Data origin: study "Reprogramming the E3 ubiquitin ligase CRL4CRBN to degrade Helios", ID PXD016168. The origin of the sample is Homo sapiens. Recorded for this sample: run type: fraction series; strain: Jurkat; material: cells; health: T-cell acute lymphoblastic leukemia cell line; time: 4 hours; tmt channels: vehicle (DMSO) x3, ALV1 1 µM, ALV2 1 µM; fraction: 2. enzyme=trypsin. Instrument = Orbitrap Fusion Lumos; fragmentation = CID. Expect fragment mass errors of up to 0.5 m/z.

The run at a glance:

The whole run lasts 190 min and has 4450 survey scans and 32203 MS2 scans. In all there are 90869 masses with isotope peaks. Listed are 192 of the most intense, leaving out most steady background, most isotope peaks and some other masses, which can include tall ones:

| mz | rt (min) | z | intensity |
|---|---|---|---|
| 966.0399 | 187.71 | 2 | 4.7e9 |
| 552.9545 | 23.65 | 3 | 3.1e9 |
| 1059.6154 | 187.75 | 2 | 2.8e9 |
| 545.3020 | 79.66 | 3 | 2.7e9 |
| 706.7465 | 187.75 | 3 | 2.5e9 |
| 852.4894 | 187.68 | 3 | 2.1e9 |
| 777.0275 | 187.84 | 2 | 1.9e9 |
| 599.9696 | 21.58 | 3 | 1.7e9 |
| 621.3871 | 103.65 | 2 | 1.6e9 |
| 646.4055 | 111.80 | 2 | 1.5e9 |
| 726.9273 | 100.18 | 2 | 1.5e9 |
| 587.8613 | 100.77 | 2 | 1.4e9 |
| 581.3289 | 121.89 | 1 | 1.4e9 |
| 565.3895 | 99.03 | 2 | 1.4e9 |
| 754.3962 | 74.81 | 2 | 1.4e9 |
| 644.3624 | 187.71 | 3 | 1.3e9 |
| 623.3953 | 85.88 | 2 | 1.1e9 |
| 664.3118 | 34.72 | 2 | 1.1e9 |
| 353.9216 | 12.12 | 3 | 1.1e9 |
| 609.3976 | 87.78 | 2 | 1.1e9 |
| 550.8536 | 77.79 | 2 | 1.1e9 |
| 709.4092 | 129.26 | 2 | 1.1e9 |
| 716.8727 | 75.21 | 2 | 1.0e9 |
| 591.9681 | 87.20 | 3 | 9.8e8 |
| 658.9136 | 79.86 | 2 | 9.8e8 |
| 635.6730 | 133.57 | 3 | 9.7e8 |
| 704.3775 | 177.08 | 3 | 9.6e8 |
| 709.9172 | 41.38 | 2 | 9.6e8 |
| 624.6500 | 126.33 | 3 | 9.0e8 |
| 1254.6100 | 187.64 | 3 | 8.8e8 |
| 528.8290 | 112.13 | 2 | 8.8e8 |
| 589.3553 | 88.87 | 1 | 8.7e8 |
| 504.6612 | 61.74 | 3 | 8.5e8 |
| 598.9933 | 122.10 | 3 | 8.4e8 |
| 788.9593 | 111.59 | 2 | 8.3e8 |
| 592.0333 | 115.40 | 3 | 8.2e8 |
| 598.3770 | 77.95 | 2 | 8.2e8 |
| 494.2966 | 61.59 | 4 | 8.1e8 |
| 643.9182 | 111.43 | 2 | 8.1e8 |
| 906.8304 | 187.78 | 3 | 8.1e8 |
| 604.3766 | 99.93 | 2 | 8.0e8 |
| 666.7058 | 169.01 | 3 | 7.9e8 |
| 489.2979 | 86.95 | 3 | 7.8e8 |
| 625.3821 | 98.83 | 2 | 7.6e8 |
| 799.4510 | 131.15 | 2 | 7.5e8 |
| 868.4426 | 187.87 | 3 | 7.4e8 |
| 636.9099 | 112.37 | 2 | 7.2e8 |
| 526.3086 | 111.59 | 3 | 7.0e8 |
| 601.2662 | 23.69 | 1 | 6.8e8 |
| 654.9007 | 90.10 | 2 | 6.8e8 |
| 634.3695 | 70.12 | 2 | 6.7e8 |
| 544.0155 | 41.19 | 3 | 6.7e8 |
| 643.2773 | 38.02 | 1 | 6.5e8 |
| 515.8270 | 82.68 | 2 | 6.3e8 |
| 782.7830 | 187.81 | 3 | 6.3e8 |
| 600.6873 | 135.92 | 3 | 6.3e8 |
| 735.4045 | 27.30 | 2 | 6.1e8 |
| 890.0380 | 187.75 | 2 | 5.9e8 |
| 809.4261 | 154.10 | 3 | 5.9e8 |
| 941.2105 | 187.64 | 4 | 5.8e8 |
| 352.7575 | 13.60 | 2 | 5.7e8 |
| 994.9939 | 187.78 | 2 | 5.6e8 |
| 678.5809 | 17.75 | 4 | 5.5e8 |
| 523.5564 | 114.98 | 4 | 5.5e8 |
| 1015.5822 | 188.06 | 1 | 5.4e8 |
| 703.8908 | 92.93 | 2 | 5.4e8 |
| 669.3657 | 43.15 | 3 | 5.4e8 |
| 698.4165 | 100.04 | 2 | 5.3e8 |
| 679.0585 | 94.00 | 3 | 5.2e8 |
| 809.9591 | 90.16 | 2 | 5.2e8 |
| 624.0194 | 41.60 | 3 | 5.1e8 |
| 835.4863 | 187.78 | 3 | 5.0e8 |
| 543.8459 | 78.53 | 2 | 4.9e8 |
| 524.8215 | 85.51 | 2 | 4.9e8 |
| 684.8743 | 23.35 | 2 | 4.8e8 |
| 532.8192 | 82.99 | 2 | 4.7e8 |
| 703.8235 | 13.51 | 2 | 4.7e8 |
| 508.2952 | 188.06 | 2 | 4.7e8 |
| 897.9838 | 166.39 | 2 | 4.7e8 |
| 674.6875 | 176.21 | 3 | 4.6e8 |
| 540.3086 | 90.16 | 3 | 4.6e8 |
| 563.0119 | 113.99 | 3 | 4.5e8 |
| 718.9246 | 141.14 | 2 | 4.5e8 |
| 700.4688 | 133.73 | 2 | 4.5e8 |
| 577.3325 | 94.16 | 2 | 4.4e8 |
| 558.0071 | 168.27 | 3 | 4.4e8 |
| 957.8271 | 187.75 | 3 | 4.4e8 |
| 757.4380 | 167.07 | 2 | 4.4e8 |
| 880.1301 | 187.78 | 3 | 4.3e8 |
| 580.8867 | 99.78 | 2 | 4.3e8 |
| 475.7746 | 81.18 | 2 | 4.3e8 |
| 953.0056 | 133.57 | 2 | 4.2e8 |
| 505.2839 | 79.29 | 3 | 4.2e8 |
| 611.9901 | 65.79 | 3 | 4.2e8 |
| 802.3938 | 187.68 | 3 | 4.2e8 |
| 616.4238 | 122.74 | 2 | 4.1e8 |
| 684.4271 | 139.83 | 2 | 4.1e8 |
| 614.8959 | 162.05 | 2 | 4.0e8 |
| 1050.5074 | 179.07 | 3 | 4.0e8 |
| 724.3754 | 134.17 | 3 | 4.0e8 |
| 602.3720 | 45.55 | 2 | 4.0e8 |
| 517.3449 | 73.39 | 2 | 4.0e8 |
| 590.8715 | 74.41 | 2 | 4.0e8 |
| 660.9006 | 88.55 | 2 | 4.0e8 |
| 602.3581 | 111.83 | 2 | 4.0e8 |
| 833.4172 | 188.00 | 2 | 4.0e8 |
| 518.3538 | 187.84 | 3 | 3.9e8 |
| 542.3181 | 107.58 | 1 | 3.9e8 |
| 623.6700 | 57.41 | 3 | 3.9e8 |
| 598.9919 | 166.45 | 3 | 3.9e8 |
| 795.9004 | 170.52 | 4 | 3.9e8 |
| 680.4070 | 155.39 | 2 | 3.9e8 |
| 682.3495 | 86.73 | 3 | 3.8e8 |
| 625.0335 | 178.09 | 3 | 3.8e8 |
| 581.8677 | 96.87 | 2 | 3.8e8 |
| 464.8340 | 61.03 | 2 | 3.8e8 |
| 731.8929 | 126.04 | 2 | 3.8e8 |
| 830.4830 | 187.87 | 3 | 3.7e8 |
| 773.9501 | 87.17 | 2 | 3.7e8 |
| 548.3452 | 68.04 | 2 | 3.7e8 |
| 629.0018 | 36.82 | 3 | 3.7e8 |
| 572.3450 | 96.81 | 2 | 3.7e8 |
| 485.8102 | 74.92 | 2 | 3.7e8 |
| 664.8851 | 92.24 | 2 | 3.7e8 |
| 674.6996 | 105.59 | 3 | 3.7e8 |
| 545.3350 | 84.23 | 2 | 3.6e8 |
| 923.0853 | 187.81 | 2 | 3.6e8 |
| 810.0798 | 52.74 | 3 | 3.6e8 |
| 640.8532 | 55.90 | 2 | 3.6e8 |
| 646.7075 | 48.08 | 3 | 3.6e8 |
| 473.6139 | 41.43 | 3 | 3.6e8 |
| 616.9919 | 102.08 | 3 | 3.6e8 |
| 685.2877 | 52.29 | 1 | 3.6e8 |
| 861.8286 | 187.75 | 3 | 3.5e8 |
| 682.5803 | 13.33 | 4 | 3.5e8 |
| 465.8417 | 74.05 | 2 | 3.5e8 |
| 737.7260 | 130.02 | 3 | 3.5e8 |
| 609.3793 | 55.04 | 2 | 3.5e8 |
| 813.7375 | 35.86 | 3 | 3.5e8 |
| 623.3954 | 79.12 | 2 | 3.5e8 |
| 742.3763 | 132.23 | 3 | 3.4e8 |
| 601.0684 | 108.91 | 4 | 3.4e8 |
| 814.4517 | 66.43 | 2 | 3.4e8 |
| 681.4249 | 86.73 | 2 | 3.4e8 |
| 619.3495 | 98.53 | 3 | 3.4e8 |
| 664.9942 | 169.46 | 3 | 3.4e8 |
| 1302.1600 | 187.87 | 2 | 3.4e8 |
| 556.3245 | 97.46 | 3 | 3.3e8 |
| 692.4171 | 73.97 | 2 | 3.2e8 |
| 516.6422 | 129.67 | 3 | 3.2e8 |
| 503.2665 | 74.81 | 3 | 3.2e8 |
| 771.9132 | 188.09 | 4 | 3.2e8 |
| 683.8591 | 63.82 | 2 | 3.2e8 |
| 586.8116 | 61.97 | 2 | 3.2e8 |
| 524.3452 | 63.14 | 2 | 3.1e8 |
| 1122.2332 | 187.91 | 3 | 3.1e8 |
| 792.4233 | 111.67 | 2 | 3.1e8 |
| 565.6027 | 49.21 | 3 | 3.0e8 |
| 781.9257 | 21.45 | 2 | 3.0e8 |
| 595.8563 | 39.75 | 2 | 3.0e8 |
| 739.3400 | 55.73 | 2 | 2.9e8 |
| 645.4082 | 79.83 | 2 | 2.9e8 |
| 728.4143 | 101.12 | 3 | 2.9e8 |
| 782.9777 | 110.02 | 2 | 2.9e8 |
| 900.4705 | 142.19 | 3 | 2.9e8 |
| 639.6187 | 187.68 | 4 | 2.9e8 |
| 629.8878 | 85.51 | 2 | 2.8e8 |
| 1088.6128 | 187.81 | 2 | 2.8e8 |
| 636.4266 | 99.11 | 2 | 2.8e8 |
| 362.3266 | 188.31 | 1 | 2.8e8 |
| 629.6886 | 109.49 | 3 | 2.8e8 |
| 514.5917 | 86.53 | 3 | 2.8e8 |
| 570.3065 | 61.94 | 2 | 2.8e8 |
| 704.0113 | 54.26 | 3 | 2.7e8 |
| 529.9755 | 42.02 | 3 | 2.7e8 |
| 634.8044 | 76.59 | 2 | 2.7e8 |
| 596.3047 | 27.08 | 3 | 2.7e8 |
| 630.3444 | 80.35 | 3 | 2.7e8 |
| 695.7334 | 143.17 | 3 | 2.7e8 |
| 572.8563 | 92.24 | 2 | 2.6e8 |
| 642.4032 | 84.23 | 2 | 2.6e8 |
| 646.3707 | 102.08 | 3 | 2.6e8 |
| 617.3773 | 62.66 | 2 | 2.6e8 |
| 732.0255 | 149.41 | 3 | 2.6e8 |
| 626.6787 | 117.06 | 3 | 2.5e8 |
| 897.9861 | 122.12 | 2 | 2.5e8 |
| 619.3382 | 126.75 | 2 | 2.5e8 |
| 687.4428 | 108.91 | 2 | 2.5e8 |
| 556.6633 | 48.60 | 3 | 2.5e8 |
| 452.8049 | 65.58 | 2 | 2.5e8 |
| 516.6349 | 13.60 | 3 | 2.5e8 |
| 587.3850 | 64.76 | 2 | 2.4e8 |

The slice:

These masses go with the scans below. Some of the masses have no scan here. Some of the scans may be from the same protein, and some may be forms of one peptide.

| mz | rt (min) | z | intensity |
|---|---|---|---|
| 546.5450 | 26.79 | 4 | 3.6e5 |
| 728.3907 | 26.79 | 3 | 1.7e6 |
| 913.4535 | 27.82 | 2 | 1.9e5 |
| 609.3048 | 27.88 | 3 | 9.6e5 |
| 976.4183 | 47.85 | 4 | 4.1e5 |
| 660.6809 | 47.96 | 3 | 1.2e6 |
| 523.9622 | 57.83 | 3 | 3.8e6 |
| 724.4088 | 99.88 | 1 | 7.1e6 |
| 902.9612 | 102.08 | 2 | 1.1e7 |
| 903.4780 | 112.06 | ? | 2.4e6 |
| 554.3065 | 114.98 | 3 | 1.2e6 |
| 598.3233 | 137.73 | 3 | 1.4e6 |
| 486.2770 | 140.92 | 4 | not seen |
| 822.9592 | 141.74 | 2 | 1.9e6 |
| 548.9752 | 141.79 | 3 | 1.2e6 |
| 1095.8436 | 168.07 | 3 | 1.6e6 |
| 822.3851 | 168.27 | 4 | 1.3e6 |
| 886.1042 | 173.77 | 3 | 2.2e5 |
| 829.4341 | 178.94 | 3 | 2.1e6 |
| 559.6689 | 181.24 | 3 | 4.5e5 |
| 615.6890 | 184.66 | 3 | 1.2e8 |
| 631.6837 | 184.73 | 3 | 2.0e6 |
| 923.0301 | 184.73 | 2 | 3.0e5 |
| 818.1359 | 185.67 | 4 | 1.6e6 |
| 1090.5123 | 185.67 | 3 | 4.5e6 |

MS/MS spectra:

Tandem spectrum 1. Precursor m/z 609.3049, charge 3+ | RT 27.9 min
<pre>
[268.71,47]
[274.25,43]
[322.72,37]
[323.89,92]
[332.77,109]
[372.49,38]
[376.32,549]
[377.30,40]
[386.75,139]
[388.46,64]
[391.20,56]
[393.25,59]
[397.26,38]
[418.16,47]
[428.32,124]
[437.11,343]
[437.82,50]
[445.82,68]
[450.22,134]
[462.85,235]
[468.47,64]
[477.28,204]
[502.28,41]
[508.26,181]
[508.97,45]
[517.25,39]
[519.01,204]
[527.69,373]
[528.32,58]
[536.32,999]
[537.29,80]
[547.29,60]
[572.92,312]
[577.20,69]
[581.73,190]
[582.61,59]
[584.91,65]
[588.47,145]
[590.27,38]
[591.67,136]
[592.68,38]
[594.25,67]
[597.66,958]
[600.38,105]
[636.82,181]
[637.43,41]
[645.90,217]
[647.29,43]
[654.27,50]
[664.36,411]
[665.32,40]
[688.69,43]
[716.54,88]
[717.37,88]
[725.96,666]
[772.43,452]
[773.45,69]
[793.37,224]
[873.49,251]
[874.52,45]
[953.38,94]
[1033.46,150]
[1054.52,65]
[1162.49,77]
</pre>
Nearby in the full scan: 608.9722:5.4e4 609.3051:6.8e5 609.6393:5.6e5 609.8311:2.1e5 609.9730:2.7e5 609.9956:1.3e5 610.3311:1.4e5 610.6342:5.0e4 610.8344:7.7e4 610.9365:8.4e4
Ions assigned:
376.32 y1
536.32 y2
268.71 y2++
664.36 y3
332.77 y3++
793.37 y4
397.26 y4++
953.38 y5
477.28 y5++
1054.52 y6
527.69 y6++
591.67 y7++
717.37 y10++
393.25 b1
450.22 b2
547.29 b3
772.43 b5
386.75 b5++
873.49 b6
437.11 b6++
1033.46 b7
517.25 b7++
1162.49 b8
581.73 b8++
645.90 b9++
725.96 b10++
647.29 y3-NH3
428.32 b6-H2O++
508.26 b7-H2O++
572.92 b8-H2O++
636.82 b9-H2O++
377.30 y1 isotope
537.29 y2 isotope
665.32 y3 isotope
773.45 b5 isotope
874.52 b6 isotope
Candidates: {"[TMT6plex]-YGPPQTC[Carbamidomethyl]EQC[Carbamidomethyl]K[TMT6plex]": "99%"}

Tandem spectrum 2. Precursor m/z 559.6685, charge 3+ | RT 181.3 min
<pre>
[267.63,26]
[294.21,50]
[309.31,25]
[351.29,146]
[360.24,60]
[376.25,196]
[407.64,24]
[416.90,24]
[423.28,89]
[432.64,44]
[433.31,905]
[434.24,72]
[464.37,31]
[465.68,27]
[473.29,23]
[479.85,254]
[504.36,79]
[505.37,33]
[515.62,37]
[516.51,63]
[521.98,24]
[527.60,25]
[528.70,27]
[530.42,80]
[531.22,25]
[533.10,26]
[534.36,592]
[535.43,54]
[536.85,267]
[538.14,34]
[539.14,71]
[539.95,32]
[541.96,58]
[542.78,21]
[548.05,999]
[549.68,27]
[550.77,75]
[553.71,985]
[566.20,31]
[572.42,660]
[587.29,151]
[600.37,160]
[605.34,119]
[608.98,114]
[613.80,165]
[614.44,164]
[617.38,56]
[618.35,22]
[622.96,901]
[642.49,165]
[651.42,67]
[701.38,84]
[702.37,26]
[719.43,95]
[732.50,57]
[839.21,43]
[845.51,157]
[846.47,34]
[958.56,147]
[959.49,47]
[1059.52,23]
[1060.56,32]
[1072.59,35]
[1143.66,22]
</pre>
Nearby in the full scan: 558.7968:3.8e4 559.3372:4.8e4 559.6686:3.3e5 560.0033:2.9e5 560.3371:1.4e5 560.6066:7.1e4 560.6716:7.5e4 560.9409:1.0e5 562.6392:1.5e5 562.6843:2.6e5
Ions assigned:
376.25 y1
433.31 y2
534.36 y3
605.34 y4
719.43 y5
360.24 y5++
416.90 y6++
473.29 y7++
1060.56 y8
504.36 b4
617.38 b5
309.31 b5++
732.50 b6
845.51 b7
423.28 b7++
958.56 b8
479.85 b8++
1072.59 b9
536.85 b9++
1143.66 b10
572.42 b10++
622.96 b11++
651.42 b12++
701.38 y5-H2O
600.37 b5-NH3
613.80 b11-H2O++
642.49 b12-H2O++
587.29 y9++ or y4-H2O
553.71 precursor-H2O+++
434.24 y2 isotope
505.37 b4 isotope
535.43 y3 isotope
618.35 b5 isotope
846.47 b7 isotope
959.49 b8 isotope
Candidates: {"RSFLLDLLNATGK[TMT6plex]": "99%"}

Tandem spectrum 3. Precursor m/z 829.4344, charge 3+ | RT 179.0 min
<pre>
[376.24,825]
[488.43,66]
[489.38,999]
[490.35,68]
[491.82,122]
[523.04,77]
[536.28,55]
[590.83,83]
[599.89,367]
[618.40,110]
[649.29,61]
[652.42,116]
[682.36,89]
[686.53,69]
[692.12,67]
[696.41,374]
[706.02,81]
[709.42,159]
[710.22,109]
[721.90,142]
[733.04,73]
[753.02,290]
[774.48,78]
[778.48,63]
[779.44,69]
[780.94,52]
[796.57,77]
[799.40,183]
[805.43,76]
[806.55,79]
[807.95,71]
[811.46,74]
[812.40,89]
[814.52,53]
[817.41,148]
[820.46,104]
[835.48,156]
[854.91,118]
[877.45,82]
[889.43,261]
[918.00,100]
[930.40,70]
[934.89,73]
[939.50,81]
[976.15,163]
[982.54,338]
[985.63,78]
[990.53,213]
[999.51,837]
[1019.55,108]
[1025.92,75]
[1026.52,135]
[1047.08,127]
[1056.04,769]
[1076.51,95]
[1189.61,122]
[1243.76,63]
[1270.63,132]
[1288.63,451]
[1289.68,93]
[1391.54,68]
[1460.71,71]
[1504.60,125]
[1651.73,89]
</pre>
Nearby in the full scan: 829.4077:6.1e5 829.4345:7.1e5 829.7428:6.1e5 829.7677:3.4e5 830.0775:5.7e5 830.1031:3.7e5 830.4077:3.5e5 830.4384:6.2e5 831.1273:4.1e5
Ions assigned:
376.24 y1
489.38 y2
652.42 y3
709.42 y4
939.50 y6
1026.52 y7
599.89 y9++
649.29 y10++
706.02 y11++
976.15 y16++
1019.55 y17++
536.28 b5
835.48 b8
1076.51 b10
1189.61 b11
1288.63 b12
1460.71 b14
774.48 b15++
889.43 b17++
918.00 b18++
999.51 b19++
1056.04 b20++
806.55 y5-H2O
1270.63 b12-H2O
686.53 b13-H2O++
721.90 b14-H2O++
990.53 b19-H2O++
1047.08 b20-H2O++
817.41 b8-H2O or y13-H2O++
490.35 y2 isotope
1289.68 b12 isotope
Candidates: {"SLTFSPDSQLLVTASDDGYIK[TMT6plex]": "99%"}

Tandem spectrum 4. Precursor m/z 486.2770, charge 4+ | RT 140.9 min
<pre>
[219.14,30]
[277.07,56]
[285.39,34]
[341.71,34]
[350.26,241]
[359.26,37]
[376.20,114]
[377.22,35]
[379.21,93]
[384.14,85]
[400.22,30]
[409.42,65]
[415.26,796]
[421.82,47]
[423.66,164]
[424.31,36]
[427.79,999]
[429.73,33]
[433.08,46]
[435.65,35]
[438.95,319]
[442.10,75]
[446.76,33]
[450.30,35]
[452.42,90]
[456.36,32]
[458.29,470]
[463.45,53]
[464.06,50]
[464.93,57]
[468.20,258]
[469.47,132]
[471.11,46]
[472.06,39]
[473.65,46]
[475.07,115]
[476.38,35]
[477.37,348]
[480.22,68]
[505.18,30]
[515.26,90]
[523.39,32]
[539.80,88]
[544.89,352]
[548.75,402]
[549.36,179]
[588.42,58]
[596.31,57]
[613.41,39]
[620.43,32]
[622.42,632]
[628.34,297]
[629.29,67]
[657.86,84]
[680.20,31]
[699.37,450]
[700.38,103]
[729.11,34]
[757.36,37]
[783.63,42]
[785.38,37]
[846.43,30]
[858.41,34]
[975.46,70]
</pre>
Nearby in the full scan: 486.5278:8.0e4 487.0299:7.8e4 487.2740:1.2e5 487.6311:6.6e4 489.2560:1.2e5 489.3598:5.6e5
Ions assigned:
376.20 y1
523.39 y2
757.36 y4
379.21 y4++
427.79 y5++
548.75 y7++
622.42 y8++
657.86 y9++
438.95 y9+++
458.29 b2
515.26 b3
628.34 b4
699.37 b5
350.26 b5++
846.43 b6
423.66 b6++
975.46 b7
544.89 b8++
359.26 y1-NH3
539.80 y7-H2O++
377.22 y1 isotope
629.29 b4 isotope
700.38 b5 isotope
Candidates: {"[TMT6plex]-DLGLAFEIPPHM[Oxidation]K[TMT6plex]": "99%"}

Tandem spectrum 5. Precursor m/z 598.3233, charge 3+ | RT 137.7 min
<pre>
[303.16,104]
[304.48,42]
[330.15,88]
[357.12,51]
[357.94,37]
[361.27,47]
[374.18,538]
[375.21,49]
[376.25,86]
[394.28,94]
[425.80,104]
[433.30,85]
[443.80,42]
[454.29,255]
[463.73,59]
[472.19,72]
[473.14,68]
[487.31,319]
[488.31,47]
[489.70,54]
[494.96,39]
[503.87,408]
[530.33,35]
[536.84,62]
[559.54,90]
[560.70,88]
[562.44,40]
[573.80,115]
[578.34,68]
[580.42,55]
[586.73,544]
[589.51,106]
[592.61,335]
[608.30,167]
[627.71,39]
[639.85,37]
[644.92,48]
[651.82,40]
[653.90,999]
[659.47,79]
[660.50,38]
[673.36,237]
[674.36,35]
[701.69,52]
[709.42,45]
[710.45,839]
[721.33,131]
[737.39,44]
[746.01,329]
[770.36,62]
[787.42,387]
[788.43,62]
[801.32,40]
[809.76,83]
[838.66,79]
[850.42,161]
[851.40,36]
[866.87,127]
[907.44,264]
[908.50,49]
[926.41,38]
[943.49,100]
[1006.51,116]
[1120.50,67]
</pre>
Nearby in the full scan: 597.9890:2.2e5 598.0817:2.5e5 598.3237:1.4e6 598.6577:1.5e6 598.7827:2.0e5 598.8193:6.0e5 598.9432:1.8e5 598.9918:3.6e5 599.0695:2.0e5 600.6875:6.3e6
Ions assigned:
303.16 y2
374.18 y3
487.31 y4
673.36 y5
787.42 y6
394.28 y6++
443.80 y7++
943.49 y8
472.19 y8++
536.84 y9++
608.30 b3
721.33 b4
850.42 b5
425.80 b5++
907.44 b6
454.29 b6++
1006.51 b7
503.87 b7++
1120.50 b8
653.90 b9++
710.45 b10++
746.01 b11++
809.76 b12++
357.12 y3-NH3
770.36 y6-NH3
926.41 y8-NH3
592.61 precursor-H2O+++
375.21 y3 isotope
488.31 y4 isotope
674.36 y5 isotope
788.43 y6 isotope
851.40 b5 isotope
908.50 b6 isotope
Candidates: {"[TMT6plex]-SYQLEGVNWLAQR": "99%"}

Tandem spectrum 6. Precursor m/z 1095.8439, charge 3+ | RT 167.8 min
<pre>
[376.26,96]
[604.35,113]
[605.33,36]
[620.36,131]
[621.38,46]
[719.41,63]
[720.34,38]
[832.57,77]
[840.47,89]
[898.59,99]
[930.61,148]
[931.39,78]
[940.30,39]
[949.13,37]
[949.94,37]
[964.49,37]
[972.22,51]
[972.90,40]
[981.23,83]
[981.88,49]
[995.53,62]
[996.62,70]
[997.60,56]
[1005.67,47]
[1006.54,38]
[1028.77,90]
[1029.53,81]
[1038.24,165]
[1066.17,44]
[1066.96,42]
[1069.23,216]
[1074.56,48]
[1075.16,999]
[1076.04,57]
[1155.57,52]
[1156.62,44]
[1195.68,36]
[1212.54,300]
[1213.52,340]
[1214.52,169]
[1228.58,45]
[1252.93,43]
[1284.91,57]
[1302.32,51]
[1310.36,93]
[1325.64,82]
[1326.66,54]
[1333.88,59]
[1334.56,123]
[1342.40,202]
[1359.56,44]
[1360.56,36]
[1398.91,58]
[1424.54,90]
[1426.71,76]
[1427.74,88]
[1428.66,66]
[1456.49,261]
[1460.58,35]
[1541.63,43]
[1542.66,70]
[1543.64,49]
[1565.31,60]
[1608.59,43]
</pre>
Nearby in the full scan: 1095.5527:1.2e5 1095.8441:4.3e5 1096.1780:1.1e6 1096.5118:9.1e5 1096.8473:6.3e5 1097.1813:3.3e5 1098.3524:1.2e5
Ions assigned:
376.26 y1
604.35 y3
719.41 y4
832.57 y5
995.53 y6
1155.57 y7
1325.64 y9
1426.71 y10
1541.63 y11
1333.88 y20++
620.36 b3
1359.56 b9
1460.58 b10
930.61 b13++
981.23 b14++
1066.17 b16++
1212.54 y8 or b8
605.33 y3 isotope
621.38 b3 isotope
720.34 y4 isotope
1156.62 y7 isotope
1326.66 y9 isotope
1360.56 b9 isotope
Candidates: {"[TMT6plex]-QFDNYGEEFTM[Oxidation]HDTIGC[Carbamidomethyl]YLDIDK[TMT6plex]": "99%"}

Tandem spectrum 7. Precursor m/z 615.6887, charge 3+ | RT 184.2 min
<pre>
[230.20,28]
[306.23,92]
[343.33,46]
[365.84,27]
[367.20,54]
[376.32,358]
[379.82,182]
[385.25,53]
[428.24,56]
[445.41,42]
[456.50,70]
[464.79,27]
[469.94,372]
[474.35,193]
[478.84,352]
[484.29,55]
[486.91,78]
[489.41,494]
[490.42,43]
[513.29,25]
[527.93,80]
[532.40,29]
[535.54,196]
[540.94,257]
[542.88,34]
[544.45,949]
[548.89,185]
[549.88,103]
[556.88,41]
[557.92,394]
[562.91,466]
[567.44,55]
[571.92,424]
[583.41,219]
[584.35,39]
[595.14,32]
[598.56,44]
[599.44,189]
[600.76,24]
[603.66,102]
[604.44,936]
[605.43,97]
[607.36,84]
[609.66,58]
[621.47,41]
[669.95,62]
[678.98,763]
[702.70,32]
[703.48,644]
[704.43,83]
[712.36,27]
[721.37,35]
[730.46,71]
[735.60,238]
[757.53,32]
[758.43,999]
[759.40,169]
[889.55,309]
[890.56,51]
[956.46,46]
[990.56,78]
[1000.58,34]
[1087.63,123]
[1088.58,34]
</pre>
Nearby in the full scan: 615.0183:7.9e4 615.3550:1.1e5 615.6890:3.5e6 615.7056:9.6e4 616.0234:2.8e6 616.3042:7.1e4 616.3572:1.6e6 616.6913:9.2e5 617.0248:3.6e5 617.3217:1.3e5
Ions assigned:
376.32 y1
489.41 y2
604.44 y3
703.48 y4
889.55 y5
445.41 y5++
990.56 y6
1087.63 y7
544.45 y7++
343.33 b1
474.35 b2
306.23 b3++
758.43 b4
379.82 b4++
428.24 b5++
956.46 b6
478.84 b6++
571.92 b7++
621.47 b8++
678.98 b9++
735.60 b10++
535.54 y7-H2O++
469.94 b6-H2O++
562.91 b7-H2O++
583.41 a3
730.46 a4
490.42 y2 isotope
605.43 y3 isotope
704.43 y4 isotope
759.40 b4 isotope
890.56 y5 isotope
1088.58 y7 isotope
Candidates: {"[TMT6plex]-IMHFPTWVDLK[TMT6plex]": "99%"}

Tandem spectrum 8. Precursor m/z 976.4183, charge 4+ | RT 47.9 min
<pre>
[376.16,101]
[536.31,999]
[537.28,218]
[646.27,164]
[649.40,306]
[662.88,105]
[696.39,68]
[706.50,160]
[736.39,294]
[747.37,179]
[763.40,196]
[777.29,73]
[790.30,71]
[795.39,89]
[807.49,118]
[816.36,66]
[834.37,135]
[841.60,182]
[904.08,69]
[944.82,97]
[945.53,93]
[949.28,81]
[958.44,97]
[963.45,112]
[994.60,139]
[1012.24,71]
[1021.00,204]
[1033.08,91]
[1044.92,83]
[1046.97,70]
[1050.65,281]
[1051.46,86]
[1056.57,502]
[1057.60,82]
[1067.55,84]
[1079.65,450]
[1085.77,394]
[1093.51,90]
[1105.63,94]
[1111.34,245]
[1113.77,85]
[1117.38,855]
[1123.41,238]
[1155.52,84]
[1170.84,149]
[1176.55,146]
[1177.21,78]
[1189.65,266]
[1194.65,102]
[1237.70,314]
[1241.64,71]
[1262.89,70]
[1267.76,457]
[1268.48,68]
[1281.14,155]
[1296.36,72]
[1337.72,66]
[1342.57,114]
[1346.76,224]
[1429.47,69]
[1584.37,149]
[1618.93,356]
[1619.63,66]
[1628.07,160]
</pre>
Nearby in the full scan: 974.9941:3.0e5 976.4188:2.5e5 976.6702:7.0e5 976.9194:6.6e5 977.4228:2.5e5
Ions assigned:
376.16 y1
536.31 y2
649.40 y3
736.39 y4
807.49 y5
1051.46 y7
763.40 y11++
841.60 y13++
963.45 y15++
1021.00 y16++
1056.57 y17++
1113.77 y18++
1237.70 y20++
1281.14 y21++
646.27 b4
747.37 b5
834.37 b6
1241.64 b9
1342.57 b10
1429.47 b11
1111.34 b18++
1189.65 b20++
1267.76 b21++
1296.36 b22++
1346.76 b23++
1584.37 b27++
1628.07 b28++
816.36 b6-H2O
1337.72 b23-H2O++
537.28 y2 isotope
Candidates: {"[TMT6plex]-ESSITSC[Carbamidomethyl]C[Carbamidomethyl]STSSC[Carbamidomethyl]DADDEGVRGTC[Carbamidomethyl]EDASLC[Carbamidomethyl]K[TMT6plex]": "99%"}

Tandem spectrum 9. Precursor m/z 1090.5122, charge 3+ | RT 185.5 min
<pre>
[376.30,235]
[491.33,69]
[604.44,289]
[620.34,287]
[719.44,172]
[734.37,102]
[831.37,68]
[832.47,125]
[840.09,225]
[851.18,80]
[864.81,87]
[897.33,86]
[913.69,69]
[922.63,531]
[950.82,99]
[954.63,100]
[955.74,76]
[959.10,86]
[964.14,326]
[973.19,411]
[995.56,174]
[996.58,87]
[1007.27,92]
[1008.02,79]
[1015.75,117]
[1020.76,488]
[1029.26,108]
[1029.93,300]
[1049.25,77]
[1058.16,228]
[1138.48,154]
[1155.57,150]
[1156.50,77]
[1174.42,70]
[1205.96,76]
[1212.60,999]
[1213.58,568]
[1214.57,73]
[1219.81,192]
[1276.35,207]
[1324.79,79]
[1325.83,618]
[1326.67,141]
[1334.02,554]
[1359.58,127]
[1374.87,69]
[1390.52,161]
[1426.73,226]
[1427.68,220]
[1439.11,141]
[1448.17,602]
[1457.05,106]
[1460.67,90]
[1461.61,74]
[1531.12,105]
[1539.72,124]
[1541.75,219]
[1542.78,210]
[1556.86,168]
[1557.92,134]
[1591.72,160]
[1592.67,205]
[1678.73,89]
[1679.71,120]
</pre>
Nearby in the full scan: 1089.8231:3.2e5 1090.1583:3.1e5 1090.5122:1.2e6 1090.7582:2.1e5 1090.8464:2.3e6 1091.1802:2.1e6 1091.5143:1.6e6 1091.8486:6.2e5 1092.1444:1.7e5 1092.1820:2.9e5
Relative to scan 6, the neutral mass is about 16.00 Da lighter. Recurring here: that scan's y1, y3, y4, y5, y6, y7, y10 and y11. Moved by the same mass, divided by the ion's charge: that scan's b14++ to 973.19, b16++ to 1058.16.
Ions assigned:
376.30 y1
491.33 y2
604.44 y3
719.44 y4
832.47 y5
995.56 y6
1155.57 y7
1426.73 y10
1541.75 y11
1678.73 y12
840.09 y12++
1457.05 y22++
620.34 b3
734.37 b4
1359.58 b9
1460.67 b10
1591.72 b11
864.81 b12++
973.19 b14++
1058.16 b16++
1138.48 b17++
1219.81 b18++
1276.35 b19++
1334.02 b20++
1390.52 b21++
964.14 b14-H2O++
1324.79 b20-H2O++
922.63 b13++ or y21+++
1020.76 b15-H2O++ or y15-H2O++
1029.93 b15++ or y15++
1212.60 y8 or b8
1325.83 y20++ or y9
1439.11 b22-NH3++ or b22-H2O++
996.58 y6 isotope
1156.50 y7 isotope
1427.68 y10 isotope
1461.61 b10 isotope
1542.78 y11 isotope
Candidates: {"[TMT6plex]-QFDNYGEEFTMHDTIGC[Carbamidomethyl]YLDIDK[TMT6plex]": "99%"}

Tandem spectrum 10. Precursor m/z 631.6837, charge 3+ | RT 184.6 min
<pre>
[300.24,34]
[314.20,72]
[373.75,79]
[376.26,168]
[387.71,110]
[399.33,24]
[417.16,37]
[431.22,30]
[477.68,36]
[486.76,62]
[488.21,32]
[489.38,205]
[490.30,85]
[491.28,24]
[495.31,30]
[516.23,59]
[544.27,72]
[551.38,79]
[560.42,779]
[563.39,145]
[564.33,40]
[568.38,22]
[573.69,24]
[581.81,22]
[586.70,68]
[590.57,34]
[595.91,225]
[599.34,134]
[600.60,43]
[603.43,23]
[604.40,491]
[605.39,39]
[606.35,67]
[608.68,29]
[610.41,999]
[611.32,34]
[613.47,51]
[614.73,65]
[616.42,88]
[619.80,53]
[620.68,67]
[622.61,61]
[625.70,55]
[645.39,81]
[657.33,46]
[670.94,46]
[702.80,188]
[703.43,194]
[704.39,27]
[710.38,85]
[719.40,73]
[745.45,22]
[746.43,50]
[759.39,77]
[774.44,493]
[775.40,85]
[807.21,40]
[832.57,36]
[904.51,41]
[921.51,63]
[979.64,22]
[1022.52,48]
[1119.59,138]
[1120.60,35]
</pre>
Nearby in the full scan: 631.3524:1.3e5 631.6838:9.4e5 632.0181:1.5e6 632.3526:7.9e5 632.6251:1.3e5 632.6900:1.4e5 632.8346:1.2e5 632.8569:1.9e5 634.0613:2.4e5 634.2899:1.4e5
Against scan 7, this peptide measures about 47.98 Da heavier. Shared peaks include scan 7's y1, y2, y3 and y4. Shifted by that mass, divided by the ion's charge: that scan's b7++ to 595.91, b8++ to 645.39, b10++ to 759.39.
Ions assigned:
376.26 y1
489.38 y2
604.40 y3
703.43 y4
921.51 y5
1022.52 y6
1119.59 y7
560.42 y7++
314.20 b3++
774.44 b4
387.71 b4++
486.76 b6++
595.91 b7++
645.39 b8++
759.39 b10++
599.34 a3
702.80 b9++ or y9++
605.39 y3 isotope
704.39 y4 isotope
775.40 b4 isotope
1120.60 y7 isotope
Candidates: {"[TMT6plex]-IM[Oxidation]HFPTW[Dioxidation]VDLK[TMT6plex]": "90%"}

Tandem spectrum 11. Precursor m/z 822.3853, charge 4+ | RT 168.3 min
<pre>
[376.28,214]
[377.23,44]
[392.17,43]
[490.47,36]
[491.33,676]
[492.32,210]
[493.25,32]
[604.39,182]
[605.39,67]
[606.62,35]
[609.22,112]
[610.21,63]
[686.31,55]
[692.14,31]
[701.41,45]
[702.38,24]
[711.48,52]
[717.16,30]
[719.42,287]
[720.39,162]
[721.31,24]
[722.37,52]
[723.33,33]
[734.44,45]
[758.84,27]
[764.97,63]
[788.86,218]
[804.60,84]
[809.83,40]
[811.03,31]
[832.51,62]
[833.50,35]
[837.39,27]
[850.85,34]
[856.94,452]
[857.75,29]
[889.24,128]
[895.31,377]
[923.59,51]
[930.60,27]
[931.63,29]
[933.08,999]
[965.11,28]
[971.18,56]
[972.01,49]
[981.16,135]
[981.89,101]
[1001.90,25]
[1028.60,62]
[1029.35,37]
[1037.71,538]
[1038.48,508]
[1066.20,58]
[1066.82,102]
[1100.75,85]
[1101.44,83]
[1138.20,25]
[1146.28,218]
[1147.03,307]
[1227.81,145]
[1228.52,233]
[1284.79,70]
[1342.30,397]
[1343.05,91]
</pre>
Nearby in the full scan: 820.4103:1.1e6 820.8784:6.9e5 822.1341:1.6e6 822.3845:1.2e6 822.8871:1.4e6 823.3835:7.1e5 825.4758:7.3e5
Ions assigned:
376.28 y1
491.33 y2
604.39 y3
719.42 y4
832.51 y5
734.44 b4
804.60 b11++
930.60 b13++
981.16 b14++
1066.20 b16++
1146.28 b17++
1227.81 b18++
701.41 y4-H2O
1037.71 y15++ or b15++
377.23 y1 isotope
492.32 y2 isotope
605.39 y3 isotope
720.39 y4 isotope
833.50 y5 isotope
Candidates: {"[TMT6plex]-QFDNYGEEFTM[Oxidation]HDTIGC[Carbamidomethyl]YLDIDK[TMT6plex] with an M+1 precursor": "98%"}

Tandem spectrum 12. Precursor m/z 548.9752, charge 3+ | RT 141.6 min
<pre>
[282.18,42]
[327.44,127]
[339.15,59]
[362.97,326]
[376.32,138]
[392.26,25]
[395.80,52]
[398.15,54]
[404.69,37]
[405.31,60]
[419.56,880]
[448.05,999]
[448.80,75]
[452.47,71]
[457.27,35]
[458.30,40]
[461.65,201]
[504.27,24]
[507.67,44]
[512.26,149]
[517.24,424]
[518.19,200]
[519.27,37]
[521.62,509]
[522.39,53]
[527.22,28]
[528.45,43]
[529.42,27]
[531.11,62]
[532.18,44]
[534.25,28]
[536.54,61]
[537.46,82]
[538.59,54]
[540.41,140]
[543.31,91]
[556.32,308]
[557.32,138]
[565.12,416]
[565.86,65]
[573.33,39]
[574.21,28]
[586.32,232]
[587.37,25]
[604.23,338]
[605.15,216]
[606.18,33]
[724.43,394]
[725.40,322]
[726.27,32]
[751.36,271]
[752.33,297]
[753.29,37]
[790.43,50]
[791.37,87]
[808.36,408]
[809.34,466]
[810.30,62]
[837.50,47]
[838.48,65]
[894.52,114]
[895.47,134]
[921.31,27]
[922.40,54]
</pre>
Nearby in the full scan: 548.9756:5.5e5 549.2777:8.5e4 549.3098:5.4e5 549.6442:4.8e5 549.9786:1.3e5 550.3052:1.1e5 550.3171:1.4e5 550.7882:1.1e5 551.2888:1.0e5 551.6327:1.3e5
Ions assigned:
517.24 y4
604.23 y5
751.36 y6
376.32 y6++
808.36 y7
404.69 y7++
461.65 y8++
457.27 b3
556.32 b4
327.44 b5++
724.43 b6
837.50 b7
419.56 b7++
894.52 b8
448.05 b8++
521.62 b9++
565.12 b10++
791.37 y7-NH3
512.26 b9-H2O++
543.31 precursor-H2O+++
557.32 b4 isotope
Candidates: {"[TMT6plex]-AVGVPALGFSPMNR": "99%"}

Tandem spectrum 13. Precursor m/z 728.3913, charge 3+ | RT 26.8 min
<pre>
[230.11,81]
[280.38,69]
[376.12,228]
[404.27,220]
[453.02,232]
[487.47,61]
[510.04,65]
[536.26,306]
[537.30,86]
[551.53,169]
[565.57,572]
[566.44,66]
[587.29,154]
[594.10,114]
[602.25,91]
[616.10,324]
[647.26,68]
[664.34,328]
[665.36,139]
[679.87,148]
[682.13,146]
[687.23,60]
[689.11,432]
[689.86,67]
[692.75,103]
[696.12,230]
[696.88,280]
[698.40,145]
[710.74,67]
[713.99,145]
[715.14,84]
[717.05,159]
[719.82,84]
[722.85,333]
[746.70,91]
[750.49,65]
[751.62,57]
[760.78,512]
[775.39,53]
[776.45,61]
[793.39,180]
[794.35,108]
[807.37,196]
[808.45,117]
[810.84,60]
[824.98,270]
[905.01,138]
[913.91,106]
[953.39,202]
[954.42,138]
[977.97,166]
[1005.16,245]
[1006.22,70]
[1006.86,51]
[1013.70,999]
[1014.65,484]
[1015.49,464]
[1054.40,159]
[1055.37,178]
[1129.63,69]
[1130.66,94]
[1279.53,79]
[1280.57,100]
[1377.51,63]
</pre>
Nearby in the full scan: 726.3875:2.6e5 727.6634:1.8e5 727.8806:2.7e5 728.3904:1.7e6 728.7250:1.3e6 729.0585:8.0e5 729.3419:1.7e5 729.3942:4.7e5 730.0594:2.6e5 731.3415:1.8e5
Compared with scan 1, the neutral mass is about 357.26 Da heavier. Recurring here: scan 1's y2, y3, y4, y5 and y6. Moved by the same mass, divided by the ion's charge: scan 1's b1 to 750.49 (b2 here), b2 to 807.37 (b3 here), b5 to 1129.63 (b6 here), b5++ to 565.57 (b6++ here), b6++ to 616.10 (b7++ here).
Ions assigned:
536.26 y2
664.34 y3
793.39 y4
953.39 y5
1054.40 y6
1279.53 y8
689.11 y9++
587.29 b1
750.49 b2
807.37 b3
404.27 b3++
453.02 b4++
1129.63 b6
565.57 b6++
616.10 b7++
696.12 b8++
760.78 b9++
647.26 y3-NH3
775.39 y4-H2O
776.45 y4-NH3
679.87 y9-H2O++
376.12 y1 or b2++
537.30 y2 isotope
665.36 y3 isotope
794.35 y4 isotope
808.45 b3 isotope
954.42 y5 isotope
Candidates: {"[TMT6plex]-K[TMT6plex]YGPPQTC[Carbamidomethyl]EQC[Carbamidomethyl]K[TMT6plex]": "99%"}

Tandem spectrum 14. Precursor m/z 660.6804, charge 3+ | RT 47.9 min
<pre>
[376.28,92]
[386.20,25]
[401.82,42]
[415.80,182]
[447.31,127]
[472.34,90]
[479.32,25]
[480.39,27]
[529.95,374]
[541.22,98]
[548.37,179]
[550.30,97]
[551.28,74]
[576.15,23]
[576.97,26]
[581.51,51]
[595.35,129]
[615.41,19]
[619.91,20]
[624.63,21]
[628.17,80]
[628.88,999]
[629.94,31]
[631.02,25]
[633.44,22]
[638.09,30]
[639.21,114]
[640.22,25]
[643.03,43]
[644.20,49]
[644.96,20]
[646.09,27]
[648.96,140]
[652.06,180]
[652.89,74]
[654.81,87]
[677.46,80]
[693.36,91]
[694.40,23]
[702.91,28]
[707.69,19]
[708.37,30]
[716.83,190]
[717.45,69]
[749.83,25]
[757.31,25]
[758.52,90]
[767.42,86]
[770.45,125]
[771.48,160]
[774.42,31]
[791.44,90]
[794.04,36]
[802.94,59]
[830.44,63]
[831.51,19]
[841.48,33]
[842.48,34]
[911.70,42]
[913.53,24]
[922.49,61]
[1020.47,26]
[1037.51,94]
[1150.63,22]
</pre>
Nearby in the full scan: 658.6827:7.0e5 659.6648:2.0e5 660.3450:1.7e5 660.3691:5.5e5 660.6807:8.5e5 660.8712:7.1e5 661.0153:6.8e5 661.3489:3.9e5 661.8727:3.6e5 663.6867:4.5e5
Ions assigned:
376.28 y1
447.31 y2
548.37 y3
677.46 y4
791.44 y5
922.49 y6
1037.51 y7
1150.63 y8
693.36 b4
830.44 b5
415.80 b5++
472.34 b6++
529.95 b7++
595.35 b8++
802.94 b12++
774.42 y5-NH3
1020.47 y7-NH3
758.52 b11-H2O++
716.83 b10++ or y10-H2O++
767.42 b11++ or y11-H2O++
654.81 precursor-H2O+++
694.40 b4 isotope
831.51 b5 isotope
Candidates: {"[TMT6plex]-AQTYHLDMNETAK[TMT6plex]": "99%"}

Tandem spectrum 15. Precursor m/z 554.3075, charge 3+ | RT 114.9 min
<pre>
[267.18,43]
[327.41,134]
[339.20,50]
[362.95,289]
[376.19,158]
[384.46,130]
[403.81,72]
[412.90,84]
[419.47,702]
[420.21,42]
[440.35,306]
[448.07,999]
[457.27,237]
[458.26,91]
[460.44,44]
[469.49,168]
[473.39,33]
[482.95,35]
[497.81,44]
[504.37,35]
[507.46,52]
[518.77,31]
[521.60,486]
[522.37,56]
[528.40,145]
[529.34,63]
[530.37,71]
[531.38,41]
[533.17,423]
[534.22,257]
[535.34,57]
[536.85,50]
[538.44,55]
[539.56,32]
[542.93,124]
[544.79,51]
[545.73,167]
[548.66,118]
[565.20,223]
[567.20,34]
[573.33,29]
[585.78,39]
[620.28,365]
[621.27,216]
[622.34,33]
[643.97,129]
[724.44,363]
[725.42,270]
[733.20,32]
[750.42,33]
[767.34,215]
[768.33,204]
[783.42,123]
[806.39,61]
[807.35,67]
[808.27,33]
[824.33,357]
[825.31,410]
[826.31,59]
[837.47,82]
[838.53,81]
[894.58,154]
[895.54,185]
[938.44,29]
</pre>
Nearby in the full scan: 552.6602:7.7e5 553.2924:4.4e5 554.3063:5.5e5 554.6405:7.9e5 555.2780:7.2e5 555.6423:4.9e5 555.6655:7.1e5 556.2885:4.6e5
Against scan 12, this peptide measures about 16.00 Da heavier. Shared peaks include that scan's b3, b6, b7, b7++, b8, b8++, b9++ and b10++. Moved by the same mass, divided by the ion's charge: scan 12's y4 to 533.17, y5 to 620.28, y6 to 767.34, y6++ to 384.46, y7 to 824.33.
Ions assigned:
533.17 y4
267.18 y4++
620.28 y5
767.34 y6
384.46 y6++
824.33 y7
412.90 y7++
469.49 y8++
457.27 b3
724.44 b6
837.47 b7
419.47 b7++
894.58 b8
448.07 b8++
521.60 b9++
565.20 b10++
806.39 y7-H2O
807.35 y7-NH3
538.44 b4-H2O
528.40 a4
548.66 precursor-H2O+++
458.26 b3 isotope
808.27 y7-NH3 isotope
Candidates: {"[TMT6plex]-AVGVPALGFSPM[Oxidation]NR": "99%"}

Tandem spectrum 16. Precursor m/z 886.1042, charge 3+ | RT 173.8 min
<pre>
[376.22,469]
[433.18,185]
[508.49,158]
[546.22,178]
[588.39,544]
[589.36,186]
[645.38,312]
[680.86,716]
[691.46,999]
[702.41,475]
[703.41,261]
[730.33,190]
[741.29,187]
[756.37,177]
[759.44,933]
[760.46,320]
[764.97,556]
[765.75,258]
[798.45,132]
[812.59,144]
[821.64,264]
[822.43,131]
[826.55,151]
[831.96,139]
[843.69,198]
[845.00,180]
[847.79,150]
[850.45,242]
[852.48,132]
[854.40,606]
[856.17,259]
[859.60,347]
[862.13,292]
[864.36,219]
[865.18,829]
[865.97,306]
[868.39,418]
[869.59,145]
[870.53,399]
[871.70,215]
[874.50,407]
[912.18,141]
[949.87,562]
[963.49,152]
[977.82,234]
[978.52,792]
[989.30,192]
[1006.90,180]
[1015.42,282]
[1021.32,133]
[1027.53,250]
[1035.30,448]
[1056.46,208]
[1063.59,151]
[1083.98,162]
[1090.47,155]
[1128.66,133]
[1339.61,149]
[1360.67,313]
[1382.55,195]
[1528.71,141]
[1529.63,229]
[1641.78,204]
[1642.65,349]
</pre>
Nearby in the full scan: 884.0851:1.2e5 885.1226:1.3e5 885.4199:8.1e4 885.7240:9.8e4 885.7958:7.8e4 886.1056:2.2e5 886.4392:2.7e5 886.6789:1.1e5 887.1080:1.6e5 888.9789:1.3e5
Ions assigned:
376.22 y1
588.39 y3
645.38 y4
702.41 y5
759.44 y6
1015.42 y8
508.49 y8++
1128.66 y9
1090.47 b7
691.46 b9++
1528.71 b10
764.97 b10++
1641.78 b11
821.64 b11++
949.87 b13++
977.82 b14++
1006.90 b15++
1035.30 b16++
1083.98 b17++
812.59 b11-H2O++
589.36 y3 isotope
703.41 y5 isotope
760.46 y6 isotope
Candidates: {"[TMT6plex]-IDC[Carbamidomethyl]DN[Deamidated]LEQYFIQQGGGPDK[TMT6plex]": "75%"}

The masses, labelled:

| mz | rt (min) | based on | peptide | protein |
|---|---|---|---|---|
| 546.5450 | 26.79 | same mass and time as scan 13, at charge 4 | [TMT6plex]-K[TMT6plex]YGPPQTC[Carbamidomethyl]EQC[Carbamidomethyl]K[TMT6plex] | FAM76B |
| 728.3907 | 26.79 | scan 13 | [TMT6plex]-K[TMT6plex]YGPPQTC[Carbamidomethyl]EQC[Carbamidomethyl]K[TMT6plex] | FAM76B |
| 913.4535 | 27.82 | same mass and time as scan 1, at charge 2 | [TMT6plex]-YGPPQTC[Carbamidomethyl]EQC[Carbamidomethyl]K[TMT6plex] | FAM76B |
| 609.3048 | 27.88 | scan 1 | [TMT6plex]-YGPPQTC[Carbamidomethyl]EQC[Carbamidomethyl]K[TMT6plex] | FAM76B |
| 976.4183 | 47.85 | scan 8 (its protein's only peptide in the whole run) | [TMT6plex]-ESSITSC[Carbamidomethyl]C[Carbamidomethyl]STSSC[Carbamidomethyl]DADDEGVRGTC[Carbamidomethyl]EDASLC[Carbamidomethyl]K[TMT6plex] | LCMT1 (rests on one peptide) |
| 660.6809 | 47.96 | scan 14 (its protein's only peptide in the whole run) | [TMT6plex]-AQTYHLDMNETAK[TMT6plex] | IFT57 (rests on one peptide) |
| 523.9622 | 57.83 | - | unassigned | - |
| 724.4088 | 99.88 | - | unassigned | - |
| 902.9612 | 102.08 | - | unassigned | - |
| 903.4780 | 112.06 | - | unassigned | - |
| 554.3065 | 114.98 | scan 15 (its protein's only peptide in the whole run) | [TMT6plex]-AVGVPALGFSPM[Oxidation]NR | ACY1 (rests on one peptide) |
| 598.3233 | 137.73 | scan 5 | [TMT6plex]-SYQLEGVNWLAQR | CHD1L |
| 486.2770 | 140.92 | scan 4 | [TMT6plex]-DLGLAFEIPPHM[Oxidation]K[TMT6plex] | DDX1 |
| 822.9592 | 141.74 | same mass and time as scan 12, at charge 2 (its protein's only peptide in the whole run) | [TMT6plex]-AVGVPALGFSPMNR | ACY1 (rests on one peptide) |
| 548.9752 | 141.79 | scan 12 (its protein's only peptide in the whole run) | [TMT6plex]-AVGVPALGFSPMNR | ACY1 (rests on one peptide) |
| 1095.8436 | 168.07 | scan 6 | [TMT6plex]-QFDNYGEEFTM[Oxidation]HDTIGC[Carbamidomethyl]YLDIDK[TMT6plex] | DDX1 |
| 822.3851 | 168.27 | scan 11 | [TMT6plex]-QFDNYGEEFTM[Oxidation]HDTIGC[Carbamidomethyl]YLDIDK[TMT6plex] with an M+1 precursor | DDX1 |
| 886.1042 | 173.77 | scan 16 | [TMT6plex]-IDC[Carbamidomethyl]DN[Deamidated]LEQYFIQQGGGPDK[TMT6plex] (uncertain) | DDX1, if the peptide is right |
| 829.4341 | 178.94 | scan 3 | SLTFSPDSQLLVTASDDGYIK[TMT6plex] | SKIC8 |
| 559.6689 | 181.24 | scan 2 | RSFLLDLLNATGK[TMT6plex] | DDX3X |
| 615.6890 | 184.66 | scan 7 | [TMT6plex]-IMHFPTWVDLK[TMT6plex] | DDX1 |
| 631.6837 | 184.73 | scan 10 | [TMT6plex]-IM[Oxidation]HFPTW[Dioxidation]VDLK[TMT6plex] | DDX1 |
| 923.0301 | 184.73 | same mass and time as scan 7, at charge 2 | [TMT6plex]-IMHFPTWVDLK[TMT6plex] | DDX1 |
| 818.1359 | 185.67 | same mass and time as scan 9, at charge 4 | [TMT6plex]-QFDNYGEEFTMHDTIGC[Carbamidomethyl]YLDIDK[TMT6plex] | DDX1 |
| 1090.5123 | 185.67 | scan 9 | [TMT6plex]-QFDNYGEEFTMHDTIGC[Carbamidomethyl]YLDIDK[TMT6plex] | DDX1 |

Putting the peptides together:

- Scans 1 and 13: 2 peptides of Protein FAM76B (FAM76B, Q5HYJ3). These scans cover residues 96-107 of its 339 residues.
- Scans 4, 6, 7, 9, 10 and 11: 3 peptides of ATP-dependent RNA helicase DDX1 (DDX1, Q92499). These scans cover residues 178-200, 211-223 and 422-432 of its 740 residues. Scan 16 may belong here too.